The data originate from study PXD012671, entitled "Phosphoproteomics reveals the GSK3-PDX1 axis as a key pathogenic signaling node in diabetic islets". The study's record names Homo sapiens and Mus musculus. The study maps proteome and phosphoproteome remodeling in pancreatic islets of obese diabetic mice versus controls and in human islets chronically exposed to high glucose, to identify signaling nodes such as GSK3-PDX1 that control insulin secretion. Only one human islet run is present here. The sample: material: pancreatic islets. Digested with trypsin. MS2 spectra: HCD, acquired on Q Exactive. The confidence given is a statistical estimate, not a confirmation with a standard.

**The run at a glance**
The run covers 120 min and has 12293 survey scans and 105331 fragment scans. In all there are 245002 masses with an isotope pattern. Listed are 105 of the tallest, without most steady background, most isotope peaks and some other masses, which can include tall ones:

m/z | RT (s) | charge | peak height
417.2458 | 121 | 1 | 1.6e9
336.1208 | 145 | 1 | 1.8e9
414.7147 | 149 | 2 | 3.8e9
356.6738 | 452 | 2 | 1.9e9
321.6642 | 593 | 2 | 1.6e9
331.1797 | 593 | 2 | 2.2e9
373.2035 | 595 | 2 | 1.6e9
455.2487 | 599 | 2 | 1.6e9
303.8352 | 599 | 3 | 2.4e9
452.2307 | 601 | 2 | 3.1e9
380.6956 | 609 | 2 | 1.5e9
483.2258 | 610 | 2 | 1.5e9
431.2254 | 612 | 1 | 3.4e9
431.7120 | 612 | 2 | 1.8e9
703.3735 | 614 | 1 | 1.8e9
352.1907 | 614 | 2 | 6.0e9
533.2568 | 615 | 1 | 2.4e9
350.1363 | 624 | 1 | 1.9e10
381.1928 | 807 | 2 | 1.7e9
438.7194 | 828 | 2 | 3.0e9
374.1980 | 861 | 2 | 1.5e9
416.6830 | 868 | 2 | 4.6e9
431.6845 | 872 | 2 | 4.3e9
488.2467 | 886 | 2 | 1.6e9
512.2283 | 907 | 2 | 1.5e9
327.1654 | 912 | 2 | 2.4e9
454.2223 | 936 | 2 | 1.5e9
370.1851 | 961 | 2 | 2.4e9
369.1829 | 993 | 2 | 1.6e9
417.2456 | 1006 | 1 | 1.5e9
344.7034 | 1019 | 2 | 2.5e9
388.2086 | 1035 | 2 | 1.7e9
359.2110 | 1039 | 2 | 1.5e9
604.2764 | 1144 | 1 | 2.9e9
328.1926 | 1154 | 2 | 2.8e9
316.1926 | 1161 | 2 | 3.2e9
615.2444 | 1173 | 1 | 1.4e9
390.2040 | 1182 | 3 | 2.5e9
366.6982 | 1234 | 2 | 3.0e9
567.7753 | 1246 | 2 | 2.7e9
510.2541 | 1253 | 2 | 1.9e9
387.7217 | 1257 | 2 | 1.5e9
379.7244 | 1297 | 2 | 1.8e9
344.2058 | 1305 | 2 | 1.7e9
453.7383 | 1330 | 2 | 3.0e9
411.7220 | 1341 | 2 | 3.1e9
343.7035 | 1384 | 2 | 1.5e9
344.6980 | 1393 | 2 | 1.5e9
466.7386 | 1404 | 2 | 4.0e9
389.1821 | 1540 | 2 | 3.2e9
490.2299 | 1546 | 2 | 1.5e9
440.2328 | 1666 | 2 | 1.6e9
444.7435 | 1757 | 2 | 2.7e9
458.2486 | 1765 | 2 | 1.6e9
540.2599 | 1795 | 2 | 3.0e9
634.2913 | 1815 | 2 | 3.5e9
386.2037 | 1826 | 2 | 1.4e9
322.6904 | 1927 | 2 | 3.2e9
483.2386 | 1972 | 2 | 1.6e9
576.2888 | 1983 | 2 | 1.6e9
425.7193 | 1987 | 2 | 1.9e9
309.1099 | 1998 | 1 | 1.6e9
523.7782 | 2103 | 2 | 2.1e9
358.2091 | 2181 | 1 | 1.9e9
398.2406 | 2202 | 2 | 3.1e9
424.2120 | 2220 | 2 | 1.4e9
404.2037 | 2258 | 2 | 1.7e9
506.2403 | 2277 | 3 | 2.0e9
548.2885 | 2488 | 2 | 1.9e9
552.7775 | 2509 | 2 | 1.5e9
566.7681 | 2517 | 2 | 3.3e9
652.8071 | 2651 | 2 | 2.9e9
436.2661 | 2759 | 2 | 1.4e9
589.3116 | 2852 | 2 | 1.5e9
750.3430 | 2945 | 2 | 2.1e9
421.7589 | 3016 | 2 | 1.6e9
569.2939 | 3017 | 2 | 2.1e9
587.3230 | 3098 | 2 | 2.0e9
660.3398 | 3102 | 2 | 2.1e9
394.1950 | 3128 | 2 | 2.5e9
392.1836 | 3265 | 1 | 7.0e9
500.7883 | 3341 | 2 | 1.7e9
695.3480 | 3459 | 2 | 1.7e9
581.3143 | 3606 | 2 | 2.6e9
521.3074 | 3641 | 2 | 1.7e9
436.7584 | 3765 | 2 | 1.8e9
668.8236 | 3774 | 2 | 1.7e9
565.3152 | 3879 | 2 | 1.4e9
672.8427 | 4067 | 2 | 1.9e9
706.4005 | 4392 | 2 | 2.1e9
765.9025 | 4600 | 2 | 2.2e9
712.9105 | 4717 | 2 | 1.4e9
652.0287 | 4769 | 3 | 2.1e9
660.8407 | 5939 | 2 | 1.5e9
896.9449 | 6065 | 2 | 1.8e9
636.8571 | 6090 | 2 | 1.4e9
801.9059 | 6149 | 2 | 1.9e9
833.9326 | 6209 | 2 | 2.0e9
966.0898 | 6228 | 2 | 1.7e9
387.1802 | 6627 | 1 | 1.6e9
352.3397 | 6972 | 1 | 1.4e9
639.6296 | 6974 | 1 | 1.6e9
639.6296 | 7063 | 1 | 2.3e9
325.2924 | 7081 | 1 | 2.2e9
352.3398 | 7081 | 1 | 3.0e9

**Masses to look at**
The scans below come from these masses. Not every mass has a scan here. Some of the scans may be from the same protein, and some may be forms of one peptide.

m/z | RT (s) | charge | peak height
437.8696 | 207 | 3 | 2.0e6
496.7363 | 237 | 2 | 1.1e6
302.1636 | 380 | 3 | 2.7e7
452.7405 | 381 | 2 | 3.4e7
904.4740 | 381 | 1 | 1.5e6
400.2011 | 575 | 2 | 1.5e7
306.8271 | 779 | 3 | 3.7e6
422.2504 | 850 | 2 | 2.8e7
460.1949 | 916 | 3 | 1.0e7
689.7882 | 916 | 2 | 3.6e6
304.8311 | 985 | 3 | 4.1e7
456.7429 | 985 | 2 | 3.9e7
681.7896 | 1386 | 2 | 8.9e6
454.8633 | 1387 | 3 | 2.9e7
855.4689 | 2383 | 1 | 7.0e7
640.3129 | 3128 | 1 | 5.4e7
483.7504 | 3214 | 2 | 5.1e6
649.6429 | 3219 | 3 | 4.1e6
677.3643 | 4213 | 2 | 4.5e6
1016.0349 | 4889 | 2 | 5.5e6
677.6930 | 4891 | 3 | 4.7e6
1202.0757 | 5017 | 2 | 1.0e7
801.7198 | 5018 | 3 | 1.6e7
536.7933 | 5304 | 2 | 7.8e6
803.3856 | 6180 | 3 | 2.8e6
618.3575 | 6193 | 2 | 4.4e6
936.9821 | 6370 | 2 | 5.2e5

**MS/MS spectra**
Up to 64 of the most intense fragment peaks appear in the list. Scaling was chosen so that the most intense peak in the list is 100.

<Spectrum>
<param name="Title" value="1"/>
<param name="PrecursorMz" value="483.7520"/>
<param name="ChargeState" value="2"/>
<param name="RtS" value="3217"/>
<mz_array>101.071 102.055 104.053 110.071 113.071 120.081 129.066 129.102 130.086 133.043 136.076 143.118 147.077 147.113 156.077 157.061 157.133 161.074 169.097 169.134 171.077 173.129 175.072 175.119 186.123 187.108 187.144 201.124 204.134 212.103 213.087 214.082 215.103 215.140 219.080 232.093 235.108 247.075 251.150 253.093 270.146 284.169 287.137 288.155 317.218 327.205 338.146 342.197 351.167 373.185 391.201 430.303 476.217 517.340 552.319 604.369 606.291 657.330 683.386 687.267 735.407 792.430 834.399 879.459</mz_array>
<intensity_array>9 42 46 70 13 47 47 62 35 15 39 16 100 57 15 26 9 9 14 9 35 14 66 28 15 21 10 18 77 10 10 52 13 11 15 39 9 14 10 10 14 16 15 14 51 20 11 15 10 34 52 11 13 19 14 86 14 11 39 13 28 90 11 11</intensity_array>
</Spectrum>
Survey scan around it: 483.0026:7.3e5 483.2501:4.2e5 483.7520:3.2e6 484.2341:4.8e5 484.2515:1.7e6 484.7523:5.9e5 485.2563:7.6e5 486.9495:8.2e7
Explained peaks:
104.053 imm. M
129.102 y1-H2O
130.086 y1-NH3
147.077 a2
147.113 y1
157.061 b2-H2O
173.129 int. SL-CO
175.072 b2
186.123 y2-H2O
187.108 y2-NH3
201.124 int. SL
204.134 y2
214.082 b3-H2O
219.080 int. MS
232.093 b3
270.146 int. SSL-H2O
288.155 int. SSL
317.218 y3
430.303 y4
517.340 y5
604.369 y6
735.407 y7
792.430 y8
879.459 y9
Possible peptides:
1) SSGMSSLLGK [99%]
From: Craniofacial development protein 1 (CFDP1, Q9UEE9)

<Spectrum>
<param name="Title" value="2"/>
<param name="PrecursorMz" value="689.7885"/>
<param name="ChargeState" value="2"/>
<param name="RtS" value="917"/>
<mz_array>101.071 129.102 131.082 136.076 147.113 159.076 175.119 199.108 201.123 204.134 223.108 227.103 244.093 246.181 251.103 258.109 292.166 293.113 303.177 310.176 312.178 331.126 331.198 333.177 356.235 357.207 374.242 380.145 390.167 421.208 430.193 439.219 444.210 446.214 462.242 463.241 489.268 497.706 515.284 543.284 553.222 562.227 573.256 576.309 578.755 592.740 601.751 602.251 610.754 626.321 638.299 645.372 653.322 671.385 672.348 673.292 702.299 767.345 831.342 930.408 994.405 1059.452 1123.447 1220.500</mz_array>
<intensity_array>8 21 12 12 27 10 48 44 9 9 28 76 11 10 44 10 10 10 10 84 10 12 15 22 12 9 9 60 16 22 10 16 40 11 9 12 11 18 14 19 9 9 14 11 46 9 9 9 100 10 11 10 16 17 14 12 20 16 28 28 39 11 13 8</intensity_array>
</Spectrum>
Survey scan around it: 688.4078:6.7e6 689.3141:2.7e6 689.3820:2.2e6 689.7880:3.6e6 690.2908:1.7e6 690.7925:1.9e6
Explained peaks:
131.082 a2
136.076 imm. Y
159.076 b2
175.119 y1
312.178 y2
390.167 int. PEY
497.706 y7++
553.222 y8-H2O++
562.227 y8++
573.256 y4
578.755 y9-CH4SO++
601.751 y9-H2O++
602.251 y9-H2O++ iso1
610.754 y9++
638.299 y5-CH4SO
702.299 y5
767.345 y6-CH4SO
831.342 y6
930.408 y7-CH4SO
994.405 y7
1059.452 y8-CH4SO
1123.447 y8
1220.500 y9
Possible peptides:
1) ASPEYEENM[Oxidation]HR [99%]
From: Endoplasmic reticulum resident protein 27 (ERP27, Q96DN0)

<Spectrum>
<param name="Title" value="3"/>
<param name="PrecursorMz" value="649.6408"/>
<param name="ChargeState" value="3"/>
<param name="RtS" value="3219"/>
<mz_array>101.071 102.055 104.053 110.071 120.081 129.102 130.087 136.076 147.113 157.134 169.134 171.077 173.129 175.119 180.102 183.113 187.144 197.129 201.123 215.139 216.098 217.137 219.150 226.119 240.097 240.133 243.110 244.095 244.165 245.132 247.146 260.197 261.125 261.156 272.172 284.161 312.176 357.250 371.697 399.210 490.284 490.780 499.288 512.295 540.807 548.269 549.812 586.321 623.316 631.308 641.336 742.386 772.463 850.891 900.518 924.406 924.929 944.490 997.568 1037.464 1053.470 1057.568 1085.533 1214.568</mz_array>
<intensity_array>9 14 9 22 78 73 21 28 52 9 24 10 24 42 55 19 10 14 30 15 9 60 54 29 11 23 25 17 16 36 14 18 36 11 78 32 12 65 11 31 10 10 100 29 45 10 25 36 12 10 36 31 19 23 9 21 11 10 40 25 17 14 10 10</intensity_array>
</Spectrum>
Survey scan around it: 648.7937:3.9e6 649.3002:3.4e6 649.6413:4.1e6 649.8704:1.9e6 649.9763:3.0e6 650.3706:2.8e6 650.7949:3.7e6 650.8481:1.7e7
Explained peaks:
102.055 imm. E
110.071 imm. H
120.081 imm. F
175.119 y1
219.150 a2
247.146 b2
312.176 y2
371.697 y6++
399.210 y3
512.295 y4
641.336 y5
742.386 y6
850.891 y14++
1085.533 y9
1214.568 y10
Possible peptides:
1) VFDENKEDDLTELSHR [99%]
From: Protein diaphanous homolog 2 (DIAPH2, O60879)

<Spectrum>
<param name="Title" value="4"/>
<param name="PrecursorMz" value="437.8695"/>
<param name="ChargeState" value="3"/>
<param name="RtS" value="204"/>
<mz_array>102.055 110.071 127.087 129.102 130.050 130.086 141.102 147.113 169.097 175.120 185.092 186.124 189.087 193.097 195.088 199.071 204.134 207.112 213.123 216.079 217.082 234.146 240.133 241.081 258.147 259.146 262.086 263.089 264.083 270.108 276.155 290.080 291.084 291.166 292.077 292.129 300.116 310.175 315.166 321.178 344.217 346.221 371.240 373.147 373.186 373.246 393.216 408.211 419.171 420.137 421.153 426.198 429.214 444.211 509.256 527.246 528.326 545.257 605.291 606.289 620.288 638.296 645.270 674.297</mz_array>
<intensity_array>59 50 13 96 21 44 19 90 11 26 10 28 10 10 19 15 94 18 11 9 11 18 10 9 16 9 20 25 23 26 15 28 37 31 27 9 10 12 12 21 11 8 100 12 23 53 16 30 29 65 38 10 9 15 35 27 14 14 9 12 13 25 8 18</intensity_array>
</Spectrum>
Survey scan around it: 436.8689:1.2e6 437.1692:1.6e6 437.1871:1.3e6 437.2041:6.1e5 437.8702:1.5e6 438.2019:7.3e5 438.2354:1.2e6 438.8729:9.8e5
Explained peaks:
102.055 imm. E
129.102 y1-H2O
130.086 y1-NH3
147.113 y1
169.097 b2-NH3
186.124 b2
234.146 y2
315.166 b3
321.178 y3
408.211 y4
426.198 b4-H2O
444.211 b4
509.256 y5
527.246 b5-H2O
545.257 b5
620.288 y6-H2O
638.296 y6
674.297 b6
Possible peptides:
1) KGEETEETSSSK [99%]
From: Craniofacial development protein 1 (CFDP1, Q9UEE9)

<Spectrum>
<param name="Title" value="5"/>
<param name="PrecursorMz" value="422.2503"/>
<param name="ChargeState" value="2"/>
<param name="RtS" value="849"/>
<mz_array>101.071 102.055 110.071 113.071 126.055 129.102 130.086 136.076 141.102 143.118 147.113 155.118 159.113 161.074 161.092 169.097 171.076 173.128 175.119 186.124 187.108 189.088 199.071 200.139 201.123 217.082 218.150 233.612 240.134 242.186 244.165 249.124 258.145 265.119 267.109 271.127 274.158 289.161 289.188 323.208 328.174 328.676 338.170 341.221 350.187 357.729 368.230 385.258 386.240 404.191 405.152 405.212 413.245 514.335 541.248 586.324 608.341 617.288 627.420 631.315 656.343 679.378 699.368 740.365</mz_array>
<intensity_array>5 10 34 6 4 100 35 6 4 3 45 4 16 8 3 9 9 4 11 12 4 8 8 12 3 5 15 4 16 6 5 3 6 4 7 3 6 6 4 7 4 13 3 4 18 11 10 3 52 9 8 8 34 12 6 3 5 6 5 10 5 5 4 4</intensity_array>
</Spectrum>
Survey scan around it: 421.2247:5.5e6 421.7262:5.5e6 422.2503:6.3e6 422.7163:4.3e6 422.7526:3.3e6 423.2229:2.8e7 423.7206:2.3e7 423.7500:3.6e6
Explained peaks:
102.055 a1
129.102 y1-H2O
130.086 y1-NH3
147.113 y1
189.088 a2
199.071 b2-H2O
200.139 y2-H2O
201.123 y2-NH3
217.082 b2
218.150 y2
240.134 int. PAA
289.188 y3
357.729 y7++
368.230 y4-H2O
386.240 y4
413.245 p-H2O++
514.335 y5
608.341 b6-H2O
627.420 y6
679.378 b7-H2O
Possible peptides:
1) ESLKPAAK [90%]

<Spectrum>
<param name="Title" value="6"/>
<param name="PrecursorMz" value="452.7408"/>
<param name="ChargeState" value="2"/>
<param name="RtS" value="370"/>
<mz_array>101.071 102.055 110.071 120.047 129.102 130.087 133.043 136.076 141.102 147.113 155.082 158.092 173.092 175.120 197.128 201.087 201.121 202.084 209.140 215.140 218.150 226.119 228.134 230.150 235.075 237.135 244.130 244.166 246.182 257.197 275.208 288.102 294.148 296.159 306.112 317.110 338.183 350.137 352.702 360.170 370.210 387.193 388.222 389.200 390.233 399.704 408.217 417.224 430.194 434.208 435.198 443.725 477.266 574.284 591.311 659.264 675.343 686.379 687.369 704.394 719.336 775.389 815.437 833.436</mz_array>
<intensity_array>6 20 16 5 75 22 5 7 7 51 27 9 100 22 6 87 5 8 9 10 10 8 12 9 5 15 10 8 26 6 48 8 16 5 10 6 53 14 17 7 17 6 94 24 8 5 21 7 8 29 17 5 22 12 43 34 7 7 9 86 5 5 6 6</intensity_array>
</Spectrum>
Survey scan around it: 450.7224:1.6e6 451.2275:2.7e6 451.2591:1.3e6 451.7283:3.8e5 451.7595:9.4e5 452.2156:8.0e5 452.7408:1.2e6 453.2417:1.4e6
Explained peaks:
102.055 imm. E
129.102 y1-H2O
130.087 y1-NH3
147.113 y1
173.092 a2
201.087 b2
202.084 int. NS
228.134 int. LN
244.130 int. DK
257.197 y2-H2O
275.208 y2
296.159 y5++
317.110 int. NSD
352.702 y6++
390.233 y3
408.217 y7-H2O++
417.224 y7++
430.194 int. LNSD
477.266 y4
574.284 y5-NH3
591.311 y5
686.379 y6-H2O
687.369 y6-NH3
704.394 y6
833.436 y7
Possible peptides:
1) AELNSDKK [99%]
From: AP-1 complex subunit beta-1 (AP1B1, Q10567)

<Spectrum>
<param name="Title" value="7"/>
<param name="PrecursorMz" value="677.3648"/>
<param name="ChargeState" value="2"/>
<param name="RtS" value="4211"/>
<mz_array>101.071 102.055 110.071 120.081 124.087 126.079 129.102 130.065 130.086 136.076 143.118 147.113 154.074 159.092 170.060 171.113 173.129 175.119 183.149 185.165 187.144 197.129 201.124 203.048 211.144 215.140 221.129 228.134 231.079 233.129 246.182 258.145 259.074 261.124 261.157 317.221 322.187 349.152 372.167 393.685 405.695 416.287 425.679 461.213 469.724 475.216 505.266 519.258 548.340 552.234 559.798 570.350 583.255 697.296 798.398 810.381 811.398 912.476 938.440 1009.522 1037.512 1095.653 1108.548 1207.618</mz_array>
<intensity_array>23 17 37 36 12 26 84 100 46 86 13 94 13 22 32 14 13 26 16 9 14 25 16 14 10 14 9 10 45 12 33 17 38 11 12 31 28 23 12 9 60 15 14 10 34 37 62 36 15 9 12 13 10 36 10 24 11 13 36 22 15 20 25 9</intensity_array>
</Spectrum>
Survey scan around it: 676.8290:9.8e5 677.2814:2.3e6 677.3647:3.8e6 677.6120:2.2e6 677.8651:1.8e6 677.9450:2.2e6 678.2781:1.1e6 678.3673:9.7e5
Explained peaks:
101.071 imm. Q
129.102 y1-H2O
130.086 y1-NH3
147.113 y1
231.079 a2
246.182 y2
259.074 b2
317.221 y3
416.287 y4
519.258 b5-CH4SO
583.255 b5
697.296 b6
810.381 b7
938.440 b8
1037.512 b9
1095.653 y10
1108.548 b10
1207.618 b11
Possible peptides:
1) M[Oxidation]E[Dehydrated]PLNNLQVAVK [90%]
From: AP-1 complex subunit beta-1 (AP1B1, Q10567) (or a close relative)

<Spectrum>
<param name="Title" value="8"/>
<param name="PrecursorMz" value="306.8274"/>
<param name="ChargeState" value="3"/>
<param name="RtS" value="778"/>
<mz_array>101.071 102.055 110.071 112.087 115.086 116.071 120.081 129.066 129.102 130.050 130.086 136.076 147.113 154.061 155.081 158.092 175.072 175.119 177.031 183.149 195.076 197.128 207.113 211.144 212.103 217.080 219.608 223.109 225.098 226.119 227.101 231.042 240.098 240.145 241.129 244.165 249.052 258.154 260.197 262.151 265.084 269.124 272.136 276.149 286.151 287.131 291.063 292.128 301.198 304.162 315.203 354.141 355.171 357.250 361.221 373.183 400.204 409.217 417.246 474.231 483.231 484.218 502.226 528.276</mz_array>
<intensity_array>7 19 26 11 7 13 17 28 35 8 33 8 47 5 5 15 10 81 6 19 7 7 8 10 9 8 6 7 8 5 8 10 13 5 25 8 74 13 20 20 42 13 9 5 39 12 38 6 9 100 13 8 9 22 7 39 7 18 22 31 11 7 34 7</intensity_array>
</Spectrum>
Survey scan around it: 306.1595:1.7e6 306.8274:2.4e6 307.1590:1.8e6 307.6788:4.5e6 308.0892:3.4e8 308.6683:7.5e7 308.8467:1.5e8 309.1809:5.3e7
Explained peaks:
102.055 imm. E
112.087 imm. R-NH3
158.092 y1-NH3
175.119 y1
240.145 b2-H2O
241.129 b2-NH3
258.154 b2
286.151 y2-H2O
287.131 y2-NH3
304.162 y2
355.171 b3-H2O
373.183 b3
400.204 y6-H2O++
417.246 y3
474.231 a4
484.218 b4-H2O
502.226 b4
528.276 y4-H2O
Possible peptides:
1) TRDELER [99%]
From: Tetraspanin-31 (TSPAN31, Q12999) (or a close relative)

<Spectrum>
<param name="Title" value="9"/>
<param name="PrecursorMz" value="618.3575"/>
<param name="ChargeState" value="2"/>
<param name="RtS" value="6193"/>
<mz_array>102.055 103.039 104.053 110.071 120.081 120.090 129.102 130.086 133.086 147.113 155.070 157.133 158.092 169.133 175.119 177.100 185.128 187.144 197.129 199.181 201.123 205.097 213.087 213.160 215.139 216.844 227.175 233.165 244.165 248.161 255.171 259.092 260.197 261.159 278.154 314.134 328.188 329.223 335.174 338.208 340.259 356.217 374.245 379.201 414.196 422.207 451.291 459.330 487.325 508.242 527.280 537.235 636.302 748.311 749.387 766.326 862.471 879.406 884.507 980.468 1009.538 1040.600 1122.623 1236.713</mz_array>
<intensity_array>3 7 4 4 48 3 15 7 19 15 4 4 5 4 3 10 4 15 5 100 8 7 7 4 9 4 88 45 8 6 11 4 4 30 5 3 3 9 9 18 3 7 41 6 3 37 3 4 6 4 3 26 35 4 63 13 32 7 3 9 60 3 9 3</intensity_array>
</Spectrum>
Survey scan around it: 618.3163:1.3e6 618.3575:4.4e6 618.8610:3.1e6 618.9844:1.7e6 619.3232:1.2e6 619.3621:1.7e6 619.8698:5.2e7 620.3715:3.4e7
Explained peaks:
104.053 imm. M
120.081 imm. F
129.102 y1-H2O
130.086 y1-NH3
147.113 y1
199.181 a2
213.160 int. LV
227.175 b2
233.165 int. LF-CO
261.159 int. LF
278.154 y2
328.188 int. LVD
335.174 y3
374.245 b3
422.207 y4
459.330 a4
487.325 b4
537.235 y5
636.302 y6
749.387 y7
862.471 y8
1009.538 y9
1122.623 y10
Possible peptides:
1) ILFILVDSGMK [99%]
From: Endoplasmic reticulum resident protein 27 (ERP27, Q96DN0)

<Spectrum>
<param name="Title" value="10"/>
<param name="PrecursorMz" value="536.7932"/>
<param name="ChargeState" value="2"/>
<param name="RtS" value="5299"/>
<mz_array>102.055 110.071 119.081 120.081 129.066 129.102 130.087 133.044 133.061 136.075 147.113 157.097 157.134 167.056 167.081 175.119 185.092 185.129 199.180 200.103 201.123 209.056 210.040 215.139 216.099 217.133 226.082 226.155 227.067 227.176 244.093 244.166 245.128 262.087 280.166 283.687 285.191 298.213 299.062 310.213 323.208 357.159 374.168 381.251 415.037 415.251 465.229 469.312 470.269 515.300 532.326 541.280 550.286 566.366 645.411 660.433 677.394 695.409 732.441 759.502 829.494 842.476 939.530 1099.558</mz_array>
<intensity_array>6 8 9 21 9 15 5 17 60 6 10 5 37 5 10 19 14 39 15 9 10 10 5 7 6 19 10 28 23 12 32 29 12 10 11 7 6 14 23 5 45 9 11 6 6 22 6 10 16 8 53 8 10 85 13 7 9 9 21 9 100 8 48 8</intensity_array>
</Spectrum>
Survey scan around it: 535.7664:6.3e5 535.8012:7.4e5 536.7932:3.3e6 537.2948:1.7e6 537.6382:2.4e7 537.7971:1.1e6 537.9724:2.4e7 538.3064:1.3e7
Explained peaks:
120.081 imm. F
175.119 y1
216.099 a2
226.082 b2-H2O
227.067 b2-NH3
244.093 b2
323.208 y5++
415.251 y7++
470.269 y8-H2O++
515.300 y4-NH3
532.326 y4
645.411 y5
732.441 y6
829.494 y7
Possible peptides:
1) DQPSLPFIR [99%]
From: LIM domain only 7 (Lmo7, F6VG99, Mus musculus)

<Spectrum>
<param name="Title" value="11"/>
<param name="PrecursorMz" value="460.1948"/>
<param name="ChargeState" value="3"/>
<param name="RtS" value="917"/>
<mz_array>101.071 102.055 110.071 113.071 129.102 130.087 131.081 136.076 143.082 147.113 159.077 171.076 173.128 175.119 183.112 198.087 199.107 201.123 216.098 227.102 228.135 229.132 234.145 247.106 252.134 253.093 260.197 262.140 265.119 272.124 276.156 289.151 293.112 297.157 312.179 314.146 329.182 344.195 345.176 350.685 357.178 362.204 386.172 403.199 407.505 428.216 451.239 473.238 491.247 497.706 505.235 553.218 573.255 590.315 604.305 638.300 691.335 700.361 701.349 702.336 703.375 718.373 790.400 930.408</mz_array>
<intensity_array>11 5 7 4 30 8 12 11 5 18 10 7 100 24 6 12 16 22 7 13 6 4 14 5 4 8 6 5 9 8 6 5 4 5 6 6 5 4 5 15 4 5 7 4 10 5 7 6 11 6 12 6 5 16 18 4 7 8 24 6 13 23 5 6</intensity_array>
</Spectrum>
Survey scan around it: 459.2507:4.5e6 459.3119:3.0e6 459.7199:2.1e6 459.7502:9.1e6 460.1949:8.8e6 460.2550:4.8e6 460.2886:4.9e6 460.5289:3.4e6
The same neutral mass as scan 2, in a different charge state and at about the same time. Recurring here: that scan's b2, y1, y2, y4 and y7++.
Explained peaks:
102.055 imm. E
110.071 imm. H
131.081 a2
136.076 imm. Y
159.077 b2
175.119 y1
228.135 a3
312.179 y2
407.505 y9+++
497.706 y7++
553.218 y8-H2O++
573.255 y4
638.300 y5-CH4SO
930.408 y7-CH4SO
Possible peptides:
1) ASPEYEENM[Oxidation]HR [90%]
From: Endoplasmic reticulum resident protein 27 (ERP27, Q96DN0)

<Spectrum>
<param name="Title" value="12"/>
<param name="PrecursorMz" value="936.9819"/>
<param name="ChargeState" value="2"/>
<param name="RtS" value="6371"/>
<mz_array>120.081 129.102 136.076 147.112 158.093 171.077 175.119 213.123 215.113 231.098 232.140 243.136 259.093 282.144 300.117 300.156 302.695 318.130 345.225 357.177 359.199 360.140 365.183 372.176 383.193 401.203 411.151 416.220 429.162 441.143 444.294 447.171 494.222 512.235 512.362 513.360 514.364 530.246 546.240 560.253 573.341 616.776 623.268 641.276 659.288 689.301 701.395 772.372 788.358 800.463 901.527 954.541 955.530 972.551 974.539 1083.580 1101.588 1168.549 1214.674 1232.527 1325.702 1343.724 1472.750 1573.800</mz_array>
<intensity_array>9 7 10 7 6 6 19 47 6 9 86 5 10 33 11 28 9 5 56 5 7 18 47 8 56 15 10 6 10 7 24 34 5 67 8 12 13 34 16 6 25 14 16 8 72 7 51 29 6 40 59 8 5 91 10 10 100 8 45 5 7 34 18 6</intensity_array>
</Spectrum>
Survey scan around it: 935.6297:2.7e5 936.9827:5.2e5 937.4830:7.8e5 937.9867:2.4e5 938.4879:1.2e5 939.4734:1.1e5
Explained peaks:
158.093 y1-NH3
175.119 y1
213.123 b2
215.113 y2-NH3
231.098 int. TE
232.140 y2
243.136 int. EL
259.093 int. EE
282.144 b3-H2O
300.117 int. STE-H2O
300.156 b3
318.130 int. STE
345.225 y3
357.177 int. VQE
360.140 int. TEE
372.176 int. EEL
383.193 b4-H2O
401.203 b4
444.294 y4
447.171 int. STEE
512.235 b5-H2O
530.246 b5
573.341 y5
641.276 b6-H2O
659.288 b6
701.395 y6
772.372 b7
800.463 y7
954.541 y9-H2O
955.530 y9-NH3
972.551 y9
1083.580 y10-H2O
1101.588 y10
1214.674 y11
1325.702 y12-H2O
1343.724 y12
1472.750 y13
1573.800 y14
Possible peptides:
1) [Acetyl]-AVSTEELEATVQEVLGR [99%]
From: Small integral membrane protein 22 (SMIM22, K7EJ46)

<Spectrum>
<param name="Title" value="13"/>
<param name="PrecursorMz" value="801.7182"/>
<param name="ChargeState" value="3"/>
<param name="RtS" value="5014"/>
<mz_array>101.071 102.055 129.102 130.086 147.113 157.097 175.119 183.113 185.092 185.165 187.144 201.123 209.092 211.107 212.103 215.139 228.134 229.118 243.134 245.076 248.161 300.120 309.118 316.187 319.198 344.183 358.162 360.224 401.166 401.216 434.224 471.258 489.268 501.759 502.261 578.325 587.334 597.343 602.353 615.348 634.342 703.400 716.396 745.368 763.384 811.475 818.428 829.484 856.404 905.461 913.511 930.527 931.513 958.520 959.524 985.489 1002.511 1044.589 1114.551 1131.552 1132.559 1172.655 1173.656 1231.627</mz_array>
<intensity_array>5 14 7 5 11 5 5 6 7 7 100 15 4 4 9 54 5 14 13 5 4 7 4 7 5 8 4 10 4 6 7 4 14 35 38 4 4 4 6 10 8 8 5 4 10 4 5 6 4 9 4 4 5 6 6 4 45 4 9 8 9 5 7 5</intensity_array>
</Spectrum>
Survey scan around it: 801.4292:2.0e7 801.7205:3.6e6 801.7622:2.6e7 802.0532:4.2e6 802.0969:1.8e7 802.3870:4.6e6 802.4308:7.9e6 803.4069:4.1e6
Explained peaks:
101.071 imm. Q
102.055 imm. E
129.102 y1-H2O
130.086 y1-NH3
147.113 y1
185.165 a2
248.161 y2
319.198 y3
434.224 y4
634.342 y6
745.368 y7-H2O
763.384 y7
Possible peptides:
1) LVDNEQLNLEDEDIESIDATK [90%]
From: Endoplasmic reticulum resident protein 27 (ERP27, Q96DN0)

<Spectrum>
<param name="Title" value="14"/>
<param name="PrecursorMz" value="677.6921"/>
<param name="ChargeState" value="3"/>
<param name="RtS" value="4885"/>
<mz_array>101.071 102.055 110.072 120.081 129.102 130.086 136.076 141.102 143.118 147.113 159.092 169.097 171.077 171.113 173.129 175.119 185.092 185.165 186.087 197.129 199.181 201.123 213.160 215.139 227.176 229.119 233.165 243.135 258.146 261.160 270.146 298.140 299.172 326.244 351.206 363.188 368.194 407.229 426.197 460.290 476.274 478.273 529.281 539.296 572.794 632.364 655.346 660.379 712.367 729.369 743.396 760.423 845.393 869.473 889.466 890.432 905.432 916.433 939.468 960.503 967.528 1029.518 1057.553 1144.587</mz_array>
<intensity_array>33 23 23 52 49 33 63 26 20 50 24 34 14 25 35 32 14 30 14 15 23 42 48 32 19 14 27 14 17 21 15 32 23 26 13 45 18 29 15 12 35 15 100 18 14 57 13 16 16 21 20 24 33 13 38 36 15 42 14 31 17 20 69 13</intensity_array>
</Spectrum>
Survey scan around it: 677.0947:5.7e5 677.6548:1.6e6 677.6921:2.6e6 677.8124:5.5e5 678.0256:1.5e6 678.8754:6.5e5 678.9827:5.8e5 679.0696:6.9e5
Explained peaks:
101.071 imm. Q
102.055 imm. E
129.102 y1-H2O
130.086 y1-NH3
143.118 a2
147.113 y1
171.113 b2
258.146 y2-H2O
298.140 int. PAE
299.172 b3
363.188 y3
368.194 b4-H2O
426.197 int. PAEQ
476.274 y4
529.281 y10++
572.794 y11++
632.364 y6
655.346 b7-H2O
743.396 y7-NH3
760.423 y7
869.473 b9-H2O
889.466 y8
960.503 y9
1057.553 y10
1144.587 y11
Possible peptides:
1) IGQSLSSLTSPAEQGVLSEK [99%]
From: Isoform 2 of Microtubule-actin cross-linking factor 1, isoforms 1/2/3/4/5 (MACF1, Q9UPN3-2) (or a close relative)

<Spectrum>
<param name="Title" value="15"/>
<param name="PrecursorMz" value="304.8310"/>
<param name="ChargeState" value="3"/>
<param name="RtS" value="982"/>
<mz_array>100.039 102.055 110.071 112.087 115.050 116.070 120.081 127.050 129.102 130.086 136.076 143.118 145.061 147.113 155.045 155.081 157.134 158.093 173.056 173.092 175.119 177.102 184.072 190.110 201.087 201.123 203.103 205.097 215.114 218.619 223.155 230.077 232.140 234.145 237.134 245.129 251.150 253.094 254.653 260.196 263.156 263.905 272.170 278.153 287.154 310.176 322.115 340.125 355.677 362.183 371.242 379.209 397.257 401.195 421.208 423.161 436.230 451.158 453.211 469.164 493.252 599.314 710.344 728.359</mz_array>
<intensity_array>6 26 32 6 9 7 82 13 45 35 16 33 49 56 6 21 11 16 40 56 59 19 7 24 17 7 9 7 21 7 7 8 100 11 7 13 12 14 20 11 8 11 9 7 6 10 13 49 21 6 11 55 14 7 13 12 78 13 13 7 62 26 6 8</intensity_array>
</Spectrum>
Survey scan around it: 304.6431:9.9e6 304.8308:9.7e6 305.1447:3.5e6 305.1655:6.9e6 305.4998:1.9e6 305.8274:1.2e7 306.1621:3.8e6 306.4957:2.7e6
Explained peaks:
110.071 imm. H
129.102 y1-H2O
130.086 y1-NH3
147.113 y1
234.145 y2
310.176 b3-H2O
Possible peptides:
1) VLDHDVSK [85%]
From: Merlin (NF2, P35240)

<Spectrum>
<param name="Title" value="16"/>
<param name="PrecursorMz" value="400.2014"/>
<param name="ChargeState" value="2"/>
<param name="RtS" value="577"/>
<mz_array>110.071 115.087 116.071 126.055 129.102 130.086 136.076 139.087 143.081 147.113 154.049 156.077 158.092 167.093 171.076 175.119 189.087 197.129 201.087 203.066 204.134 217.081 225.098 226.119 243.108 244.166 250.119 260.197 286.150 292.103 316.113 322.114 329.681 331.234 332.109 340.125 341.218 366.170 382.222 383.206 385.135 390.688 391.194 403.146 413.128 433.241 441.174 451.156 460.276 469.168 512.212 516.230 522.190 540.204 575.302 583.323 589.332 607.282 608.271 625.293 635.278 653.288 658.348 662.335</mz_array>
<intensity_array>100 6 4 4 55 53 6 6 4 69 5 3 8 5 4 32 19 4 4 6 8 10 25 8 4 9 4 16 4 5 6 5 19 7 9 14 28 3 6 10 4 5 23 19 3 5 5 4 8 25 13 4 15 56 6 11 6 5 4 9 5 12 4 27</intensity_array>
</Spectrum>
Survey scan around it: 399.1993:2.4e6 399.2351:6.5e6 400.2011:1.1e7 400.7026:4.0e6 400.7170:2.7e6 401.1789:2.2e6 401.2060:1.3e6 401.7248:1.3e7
Explained peaks:
110.071 imm. H
129.102 y1-H2O
130.086 y1-NH3
147.113 y1
201.087 int. EA
203.066 int. SD
225.098 b2
260.197 y2
316.113 int. DEA
322.114 b3-H2O
331.234 y3
332.109 int. SDE
340.125 b3
391.194 p-H2O++
403.146 int. SDEA
441.174 a4
451.156 b4-H2O
460.276 y4
469.168 b4
512.212 a5
522.190 b5-H2O
540.204 b5
575.302 y5
625.293 a6
635.278 b6-H2O
653.288 b6
662.335 y6
Possible peptides:
1) HSDEALK [99%]
From: Tetraspanin-31 (TSPAN31, Q12999)

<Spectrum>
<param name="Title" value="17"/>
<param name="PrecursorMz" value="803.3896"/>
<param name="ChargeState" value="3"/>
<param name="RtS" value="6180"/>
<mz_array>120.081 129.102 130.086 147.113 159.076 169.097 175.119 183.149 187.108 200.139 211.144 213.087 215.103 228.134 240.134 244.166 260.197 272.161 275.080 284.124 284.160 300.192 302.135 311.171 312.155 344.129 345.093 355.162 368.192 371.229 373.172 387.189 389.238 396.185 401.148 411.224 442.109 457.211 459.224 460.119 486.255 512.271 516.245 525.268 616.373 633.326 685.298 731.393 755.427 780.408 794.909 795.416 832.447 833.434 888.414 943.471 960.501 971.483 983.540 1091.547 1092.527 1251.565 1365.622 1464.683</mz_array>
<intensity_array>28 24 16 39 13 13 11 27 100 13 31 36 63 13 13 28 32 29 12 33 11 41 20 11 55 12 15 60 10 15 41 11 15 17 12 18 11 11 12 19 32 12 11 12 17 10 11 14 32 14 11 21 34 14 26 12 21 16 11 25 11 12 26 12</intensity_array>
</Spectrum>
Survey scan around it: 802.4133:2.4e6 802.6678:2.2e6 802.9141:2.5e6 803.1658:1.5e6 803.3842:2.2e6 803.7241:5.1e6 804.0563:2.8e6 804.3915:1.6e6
Explained peaks:
120.081 imm. F
129.102 y1-H2O
130.086 y1-NH3
147.113 y1
159.076 int. SA
187.108 a2
200.139 int. NL-CO
213.087 int. PD
215.103 b2
228.134 int. NL
260.197 y2
272.161 int. SAL
275.080 int. NC[Carbamidomethyl]
284.124 b3-H2O
302.135 b3
312.155 int. PDV
355.162 b4-H2O
371.229 y3-H2O
373.172 b4
389.238 y3
411.224 int. PDVV
459.224 int. FPDV
486.255 b5
525.268 int. PDVVN
616.373 y5
633.326 b6
685.298 int. PDVVNC[Carbamidomethyl]
731.393 y6
832.447 y7
888.414 y15++
943.471 y8-NH3
960.501 y8
1091.547 y9
1251.565 y10
1365.622 y11
1464.683 y12
Possible peptides:
1) DVSALFPDVVNC[Carbamidomethyl]MQTDNLELK [99%]
From: AP-1 complex subunit beta-1 (AP1B1, Q10567)

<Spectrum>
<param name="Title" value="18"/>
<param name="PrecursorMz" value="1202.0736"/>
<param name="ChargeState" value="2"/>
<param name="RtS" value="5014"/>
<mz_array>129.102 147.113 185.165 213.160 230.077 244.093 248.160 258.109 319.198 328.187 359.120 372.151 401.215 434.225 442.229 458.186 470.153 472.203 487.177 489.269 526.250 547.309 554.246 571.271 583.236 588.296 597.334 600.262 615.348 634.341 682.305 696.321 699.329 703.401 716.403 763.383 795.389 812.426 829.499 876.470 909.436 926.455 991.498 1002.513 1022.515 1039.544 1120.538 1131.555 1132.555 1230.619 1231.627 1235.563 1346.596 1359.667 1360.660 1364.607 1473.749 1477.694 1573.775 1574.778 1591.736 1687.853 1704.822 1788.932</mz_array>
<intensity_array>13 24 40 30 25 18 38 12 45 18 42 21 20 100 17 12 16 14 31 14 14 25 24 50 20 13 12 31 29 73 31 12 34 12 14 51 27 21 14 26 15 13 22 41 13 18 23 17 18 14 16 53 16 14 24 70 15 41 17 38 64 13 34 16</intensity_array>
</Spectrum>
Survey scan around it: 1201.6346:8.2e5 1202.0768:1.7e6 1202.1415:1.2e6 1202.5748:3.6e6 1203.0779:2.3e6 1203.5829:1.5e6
The same neutral mass as scan 13, at another charge and at about the same time. The peaks in common include that scan's y1, y2, y3, y4, y6 and y7.
Explained peaks:
129.102 y1-H2O
147.113 y1
185.165 a2
213.160 b2
230.077 int. DN
244.093 int. NE
248.160 y2
258.109 int. EQ
319.198 y3
328.187 b3
359.120 int. DNE
372.151 int. NEQ
434.225 y4
442.229 b4
458.186 int. VDNE
472.203 int. NLED
487.177 int. DNEQ
547.309 y5
554.246 b5-NH3
571.271 b5
634.341 y6
682.305 b6-NH3
699.329 b6
763.383 y7
795.389 b7-NH3
876.470 y8
909.436 b8-NH3
926.455 b8
991.498 y9
1022.515 b9-NH3
1039.544 b9
1120.538 y10
1235.563 y11
1346.596 y12-H2O
1364.607 y12
1477.694 y13
1591.736 y14
1704.822 y15
Possible peptides:
1) LVDNEQLNLEDEDIESIDATK [99%]
From: Endoplasmic reticulum resident protein 27 (ERP27, Q96DN0)

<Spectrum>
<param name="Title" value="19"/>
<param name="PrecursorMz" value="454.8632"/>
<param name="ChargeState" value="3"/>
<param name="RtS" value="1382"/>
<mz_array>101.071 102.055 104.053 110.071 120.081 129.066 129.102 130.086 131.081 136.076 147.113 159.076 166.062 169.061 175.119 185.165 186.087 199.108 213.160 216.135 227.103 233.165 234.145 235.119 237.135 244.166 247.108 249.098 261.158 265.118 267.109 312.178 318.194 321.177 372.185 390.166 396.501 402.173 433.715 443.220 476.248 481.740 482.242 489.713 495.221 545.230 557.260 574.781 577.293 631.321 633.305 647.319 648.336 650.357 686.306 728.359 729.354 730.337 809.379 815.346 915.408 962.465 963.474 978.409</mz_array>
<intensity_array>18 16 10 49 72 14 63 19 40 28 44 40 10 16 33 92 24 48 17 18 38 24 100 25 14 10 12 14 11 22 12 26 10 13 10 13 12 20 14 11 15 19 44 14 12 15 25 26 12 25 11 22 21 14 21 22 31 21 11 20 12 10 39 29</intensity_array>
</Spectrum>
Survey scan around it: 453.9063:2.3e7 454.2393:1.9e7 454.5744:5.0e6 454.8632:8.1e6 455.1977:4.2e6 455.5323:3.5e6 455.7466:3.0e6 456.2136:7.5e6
Relative to scan 2, the neutral mass is about 15.99 Da lighter. The peaks in common include scan 2's b2, y1 and y2. Moved by the same mass, divided by the ion's charge: that scan's y4 to 557.260, y5 to 686.306, y6 to 815.346, y7 to 978.409, y7++ to 489.713.
Explained peaks:
102.055 imm. E
104.053 imm. M
110.071 imm. H
131.081 a2
136.076 imm. Y
159.076 b2
175.119 y1
312.178 y2
390.166 int. PEY
402.173 y9+++
443.220 y3
489.713 y7++
545.230 y8-H2O++
557.260 y4
686.306 y5
815.346 y6
978.409 y7
Possible peptides:
1) ASPEYEENMHR [99%]
From: Endoplasmic reticulum resident protein 27 (ERP27, Q96DN0)

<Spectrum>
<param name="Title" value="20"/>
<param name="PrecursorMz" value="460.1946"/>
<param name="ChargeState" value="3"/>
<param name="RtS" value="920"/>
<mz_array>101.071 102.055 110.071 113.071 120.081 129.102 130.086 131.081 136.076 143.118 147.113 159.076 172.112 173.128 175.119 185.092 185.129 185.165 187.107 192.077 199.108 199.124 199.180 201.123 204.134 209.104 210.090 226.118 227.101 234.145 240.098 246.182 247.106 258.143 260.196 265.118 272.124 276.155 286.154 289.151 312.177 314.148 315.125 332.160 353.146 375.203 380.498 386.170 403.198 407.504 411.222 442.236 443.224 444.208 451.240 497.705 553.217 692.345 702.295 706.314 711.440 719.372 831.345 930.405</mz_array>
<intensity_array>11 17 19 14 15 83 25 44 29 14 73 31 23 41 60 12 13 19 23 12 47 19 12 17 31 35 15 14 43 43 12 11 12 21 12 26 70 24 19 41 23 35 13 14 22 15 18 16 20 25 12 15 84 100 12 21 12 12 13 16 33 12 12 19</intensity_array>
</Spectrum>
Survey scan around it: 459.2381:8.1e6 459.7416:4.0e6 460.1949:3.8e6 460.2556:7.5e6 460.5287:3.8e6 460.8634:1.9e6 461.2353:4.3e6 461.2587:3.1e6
The same neutral mass as scan 2, in a different charge state and at about the same time. Recurring here: that scan's b2, y1, y2, y5, y6 and y7++.
Explained peaks:
102.055 imm. E
110.071 imm. H
131.081 a2
136.076 imm. Y
159.076 b2
175.119 y1
312.177 y2
407.504 y9+++
497.705 y7++
553.217 y8-H2O++
702.295 y5
831.345 y6
930.405 y7-CH4SO
Possible peptides:
1) ASPEYEENM[Oxidation]HR [99%]
From: Endoplasmic reticulum resident protein 27 (ERP27, Q96DN0)

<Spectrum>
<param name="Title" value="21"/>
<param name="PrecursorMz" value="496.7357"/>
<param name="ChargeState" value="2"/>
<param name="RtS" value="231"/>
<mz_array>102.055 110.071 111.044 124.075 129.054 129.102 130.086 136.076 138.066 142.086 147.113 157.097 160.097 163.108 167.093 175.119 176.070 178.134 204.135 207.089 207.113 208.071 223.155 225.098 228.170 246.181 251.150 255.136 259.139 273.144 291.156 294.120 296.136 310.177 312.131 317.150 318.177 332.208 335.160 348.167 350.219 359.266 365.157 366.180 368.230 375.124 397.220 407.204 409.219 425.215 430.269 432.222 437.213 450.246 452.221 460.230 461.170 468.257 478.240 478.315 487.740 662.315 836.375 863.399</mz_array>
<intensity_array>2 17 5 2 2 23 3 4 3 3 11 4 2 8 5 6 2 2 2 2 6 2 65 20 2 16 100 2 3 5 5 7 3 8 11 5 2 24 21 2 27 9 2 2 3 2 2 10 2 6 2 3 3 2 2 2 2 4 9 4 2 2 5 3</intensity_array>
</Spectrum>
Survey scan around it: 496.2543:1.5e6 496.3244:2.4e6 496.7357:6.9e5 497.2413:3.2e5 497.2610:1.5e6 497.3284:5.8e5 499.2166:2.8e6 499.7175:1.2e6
Explained peaks:
102.055 imm. E
129.102 a2
130.086 y1-NH3
147.113 y1
157.097 b2
204.135 y2
318.177 y3
662.315 y6
836.375 y8
Possible peptides:
1) GVSSSQENGK [90%]
From: Cell adhesion molecule 4 (CADM4, Q8NFZ8)

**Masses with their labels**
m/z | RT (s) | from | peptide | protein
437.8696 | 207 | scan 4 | KGEETEETSSSK | CFDP1
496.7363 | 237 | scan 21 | GVSSSQENGK | CADM4
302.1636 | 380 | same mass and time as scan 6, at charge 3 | AELNSDKK | AP1B1
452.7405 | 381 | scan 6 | AELNSDKK | AP1B1
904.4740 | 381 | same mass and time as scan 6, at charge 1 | AELNSDKK | AP1B1
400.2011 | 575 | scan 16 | HSDEALK | TSPAN31
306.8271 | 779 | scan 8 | TRDELER | TSPAN31 (or a close relative)
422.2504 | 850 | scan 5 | ESLKPAAK | -
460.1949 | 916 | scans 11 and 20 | ASPEYEENM[Oxidation]HR | ERP27
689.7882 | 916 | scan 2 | ASPEYEENM[Oxidation]HR | ERP27
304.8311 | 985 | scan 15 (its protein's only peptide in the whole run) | VLDHDVSK | NF2 (rests on one peptide)
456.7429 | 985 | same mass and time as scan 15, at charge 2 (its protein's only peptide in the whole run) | VLDHDVSK | NF2 (rests on one peptide)
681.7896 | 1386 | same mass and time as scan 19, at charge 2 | ASPEYEENMHR | ERP27
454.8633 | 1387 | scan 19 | ASPEYEENMHR | ERP27
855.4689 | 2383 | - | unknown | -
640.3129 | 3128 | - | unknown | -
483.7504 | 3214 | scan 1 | SSGMSSLLGK | CFDP1
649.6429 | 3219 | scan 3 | VFDENKEDDLTELSHR | DIAPH2
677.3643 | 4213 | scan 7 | M[Oxidation]E[Dehydrated]PLNNLQVAVK | AP1B1 (or a close relative)
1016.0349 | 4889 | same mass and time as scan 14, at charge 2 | IGQSLSSLTSPAEQGVLSEK | MACF1 (or a close relative)
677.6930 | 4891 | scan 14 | IGQSLSSLTSPAEQGVLSEK | MACF1 (or a close relative)
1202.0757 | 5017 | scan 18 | LVDNEQLNLEDEDIESIDATK | ERP27
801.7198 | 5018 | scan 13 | LVDNEQLNLEDEDIESIDATK | ERP27
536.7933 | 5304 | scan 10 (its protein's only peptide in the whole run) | DQPSLPFIR | Lmo7 (rests on one peptide)
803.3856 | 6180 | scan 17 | DVSALFPDVVNC[Carbamidomethyl]MQTDNLELK | AP1B1
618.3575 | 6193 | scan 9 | ILFILVDSGMK | ERP27
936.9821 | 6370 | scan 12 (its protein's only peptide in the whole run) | [Acetyl]-AVSTEELEATVQEVLGR | SMIM22 (rests on one peptide)

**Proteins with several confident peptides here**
- Scans 1 and 4: 2 peptides of Craniofacial development protein 1 (CFDP1, Q9UEE9). These scans cover residues 135-146 and 221-230 of its 299 residues.
- Scans 2, 9, 11, 13, 18, 19 and 20: 3 peptides of Endoplasmic reticulum resident protein 27 (ERP27, Q96DN0). These scans cover residues 111-131, 171-181 and 193-203 of its 273 residues.
- Scans 6, 7 and 17: 3 peptides of AP-1 complex subunit beta-1 (AP1B1, Q10567). These scans cover residues 20-27, 46-66 and 806-817 of its 949 residues. 1 of the peptides could also come from a close relative.
- Scans 8 and 16: 2 peptides of Tetraspanin-31 (TSPAN31, Q12999). These scans cover residues 119-125 and 167-173 of its 210 residues. 1 of the peptides could also come from a close relative.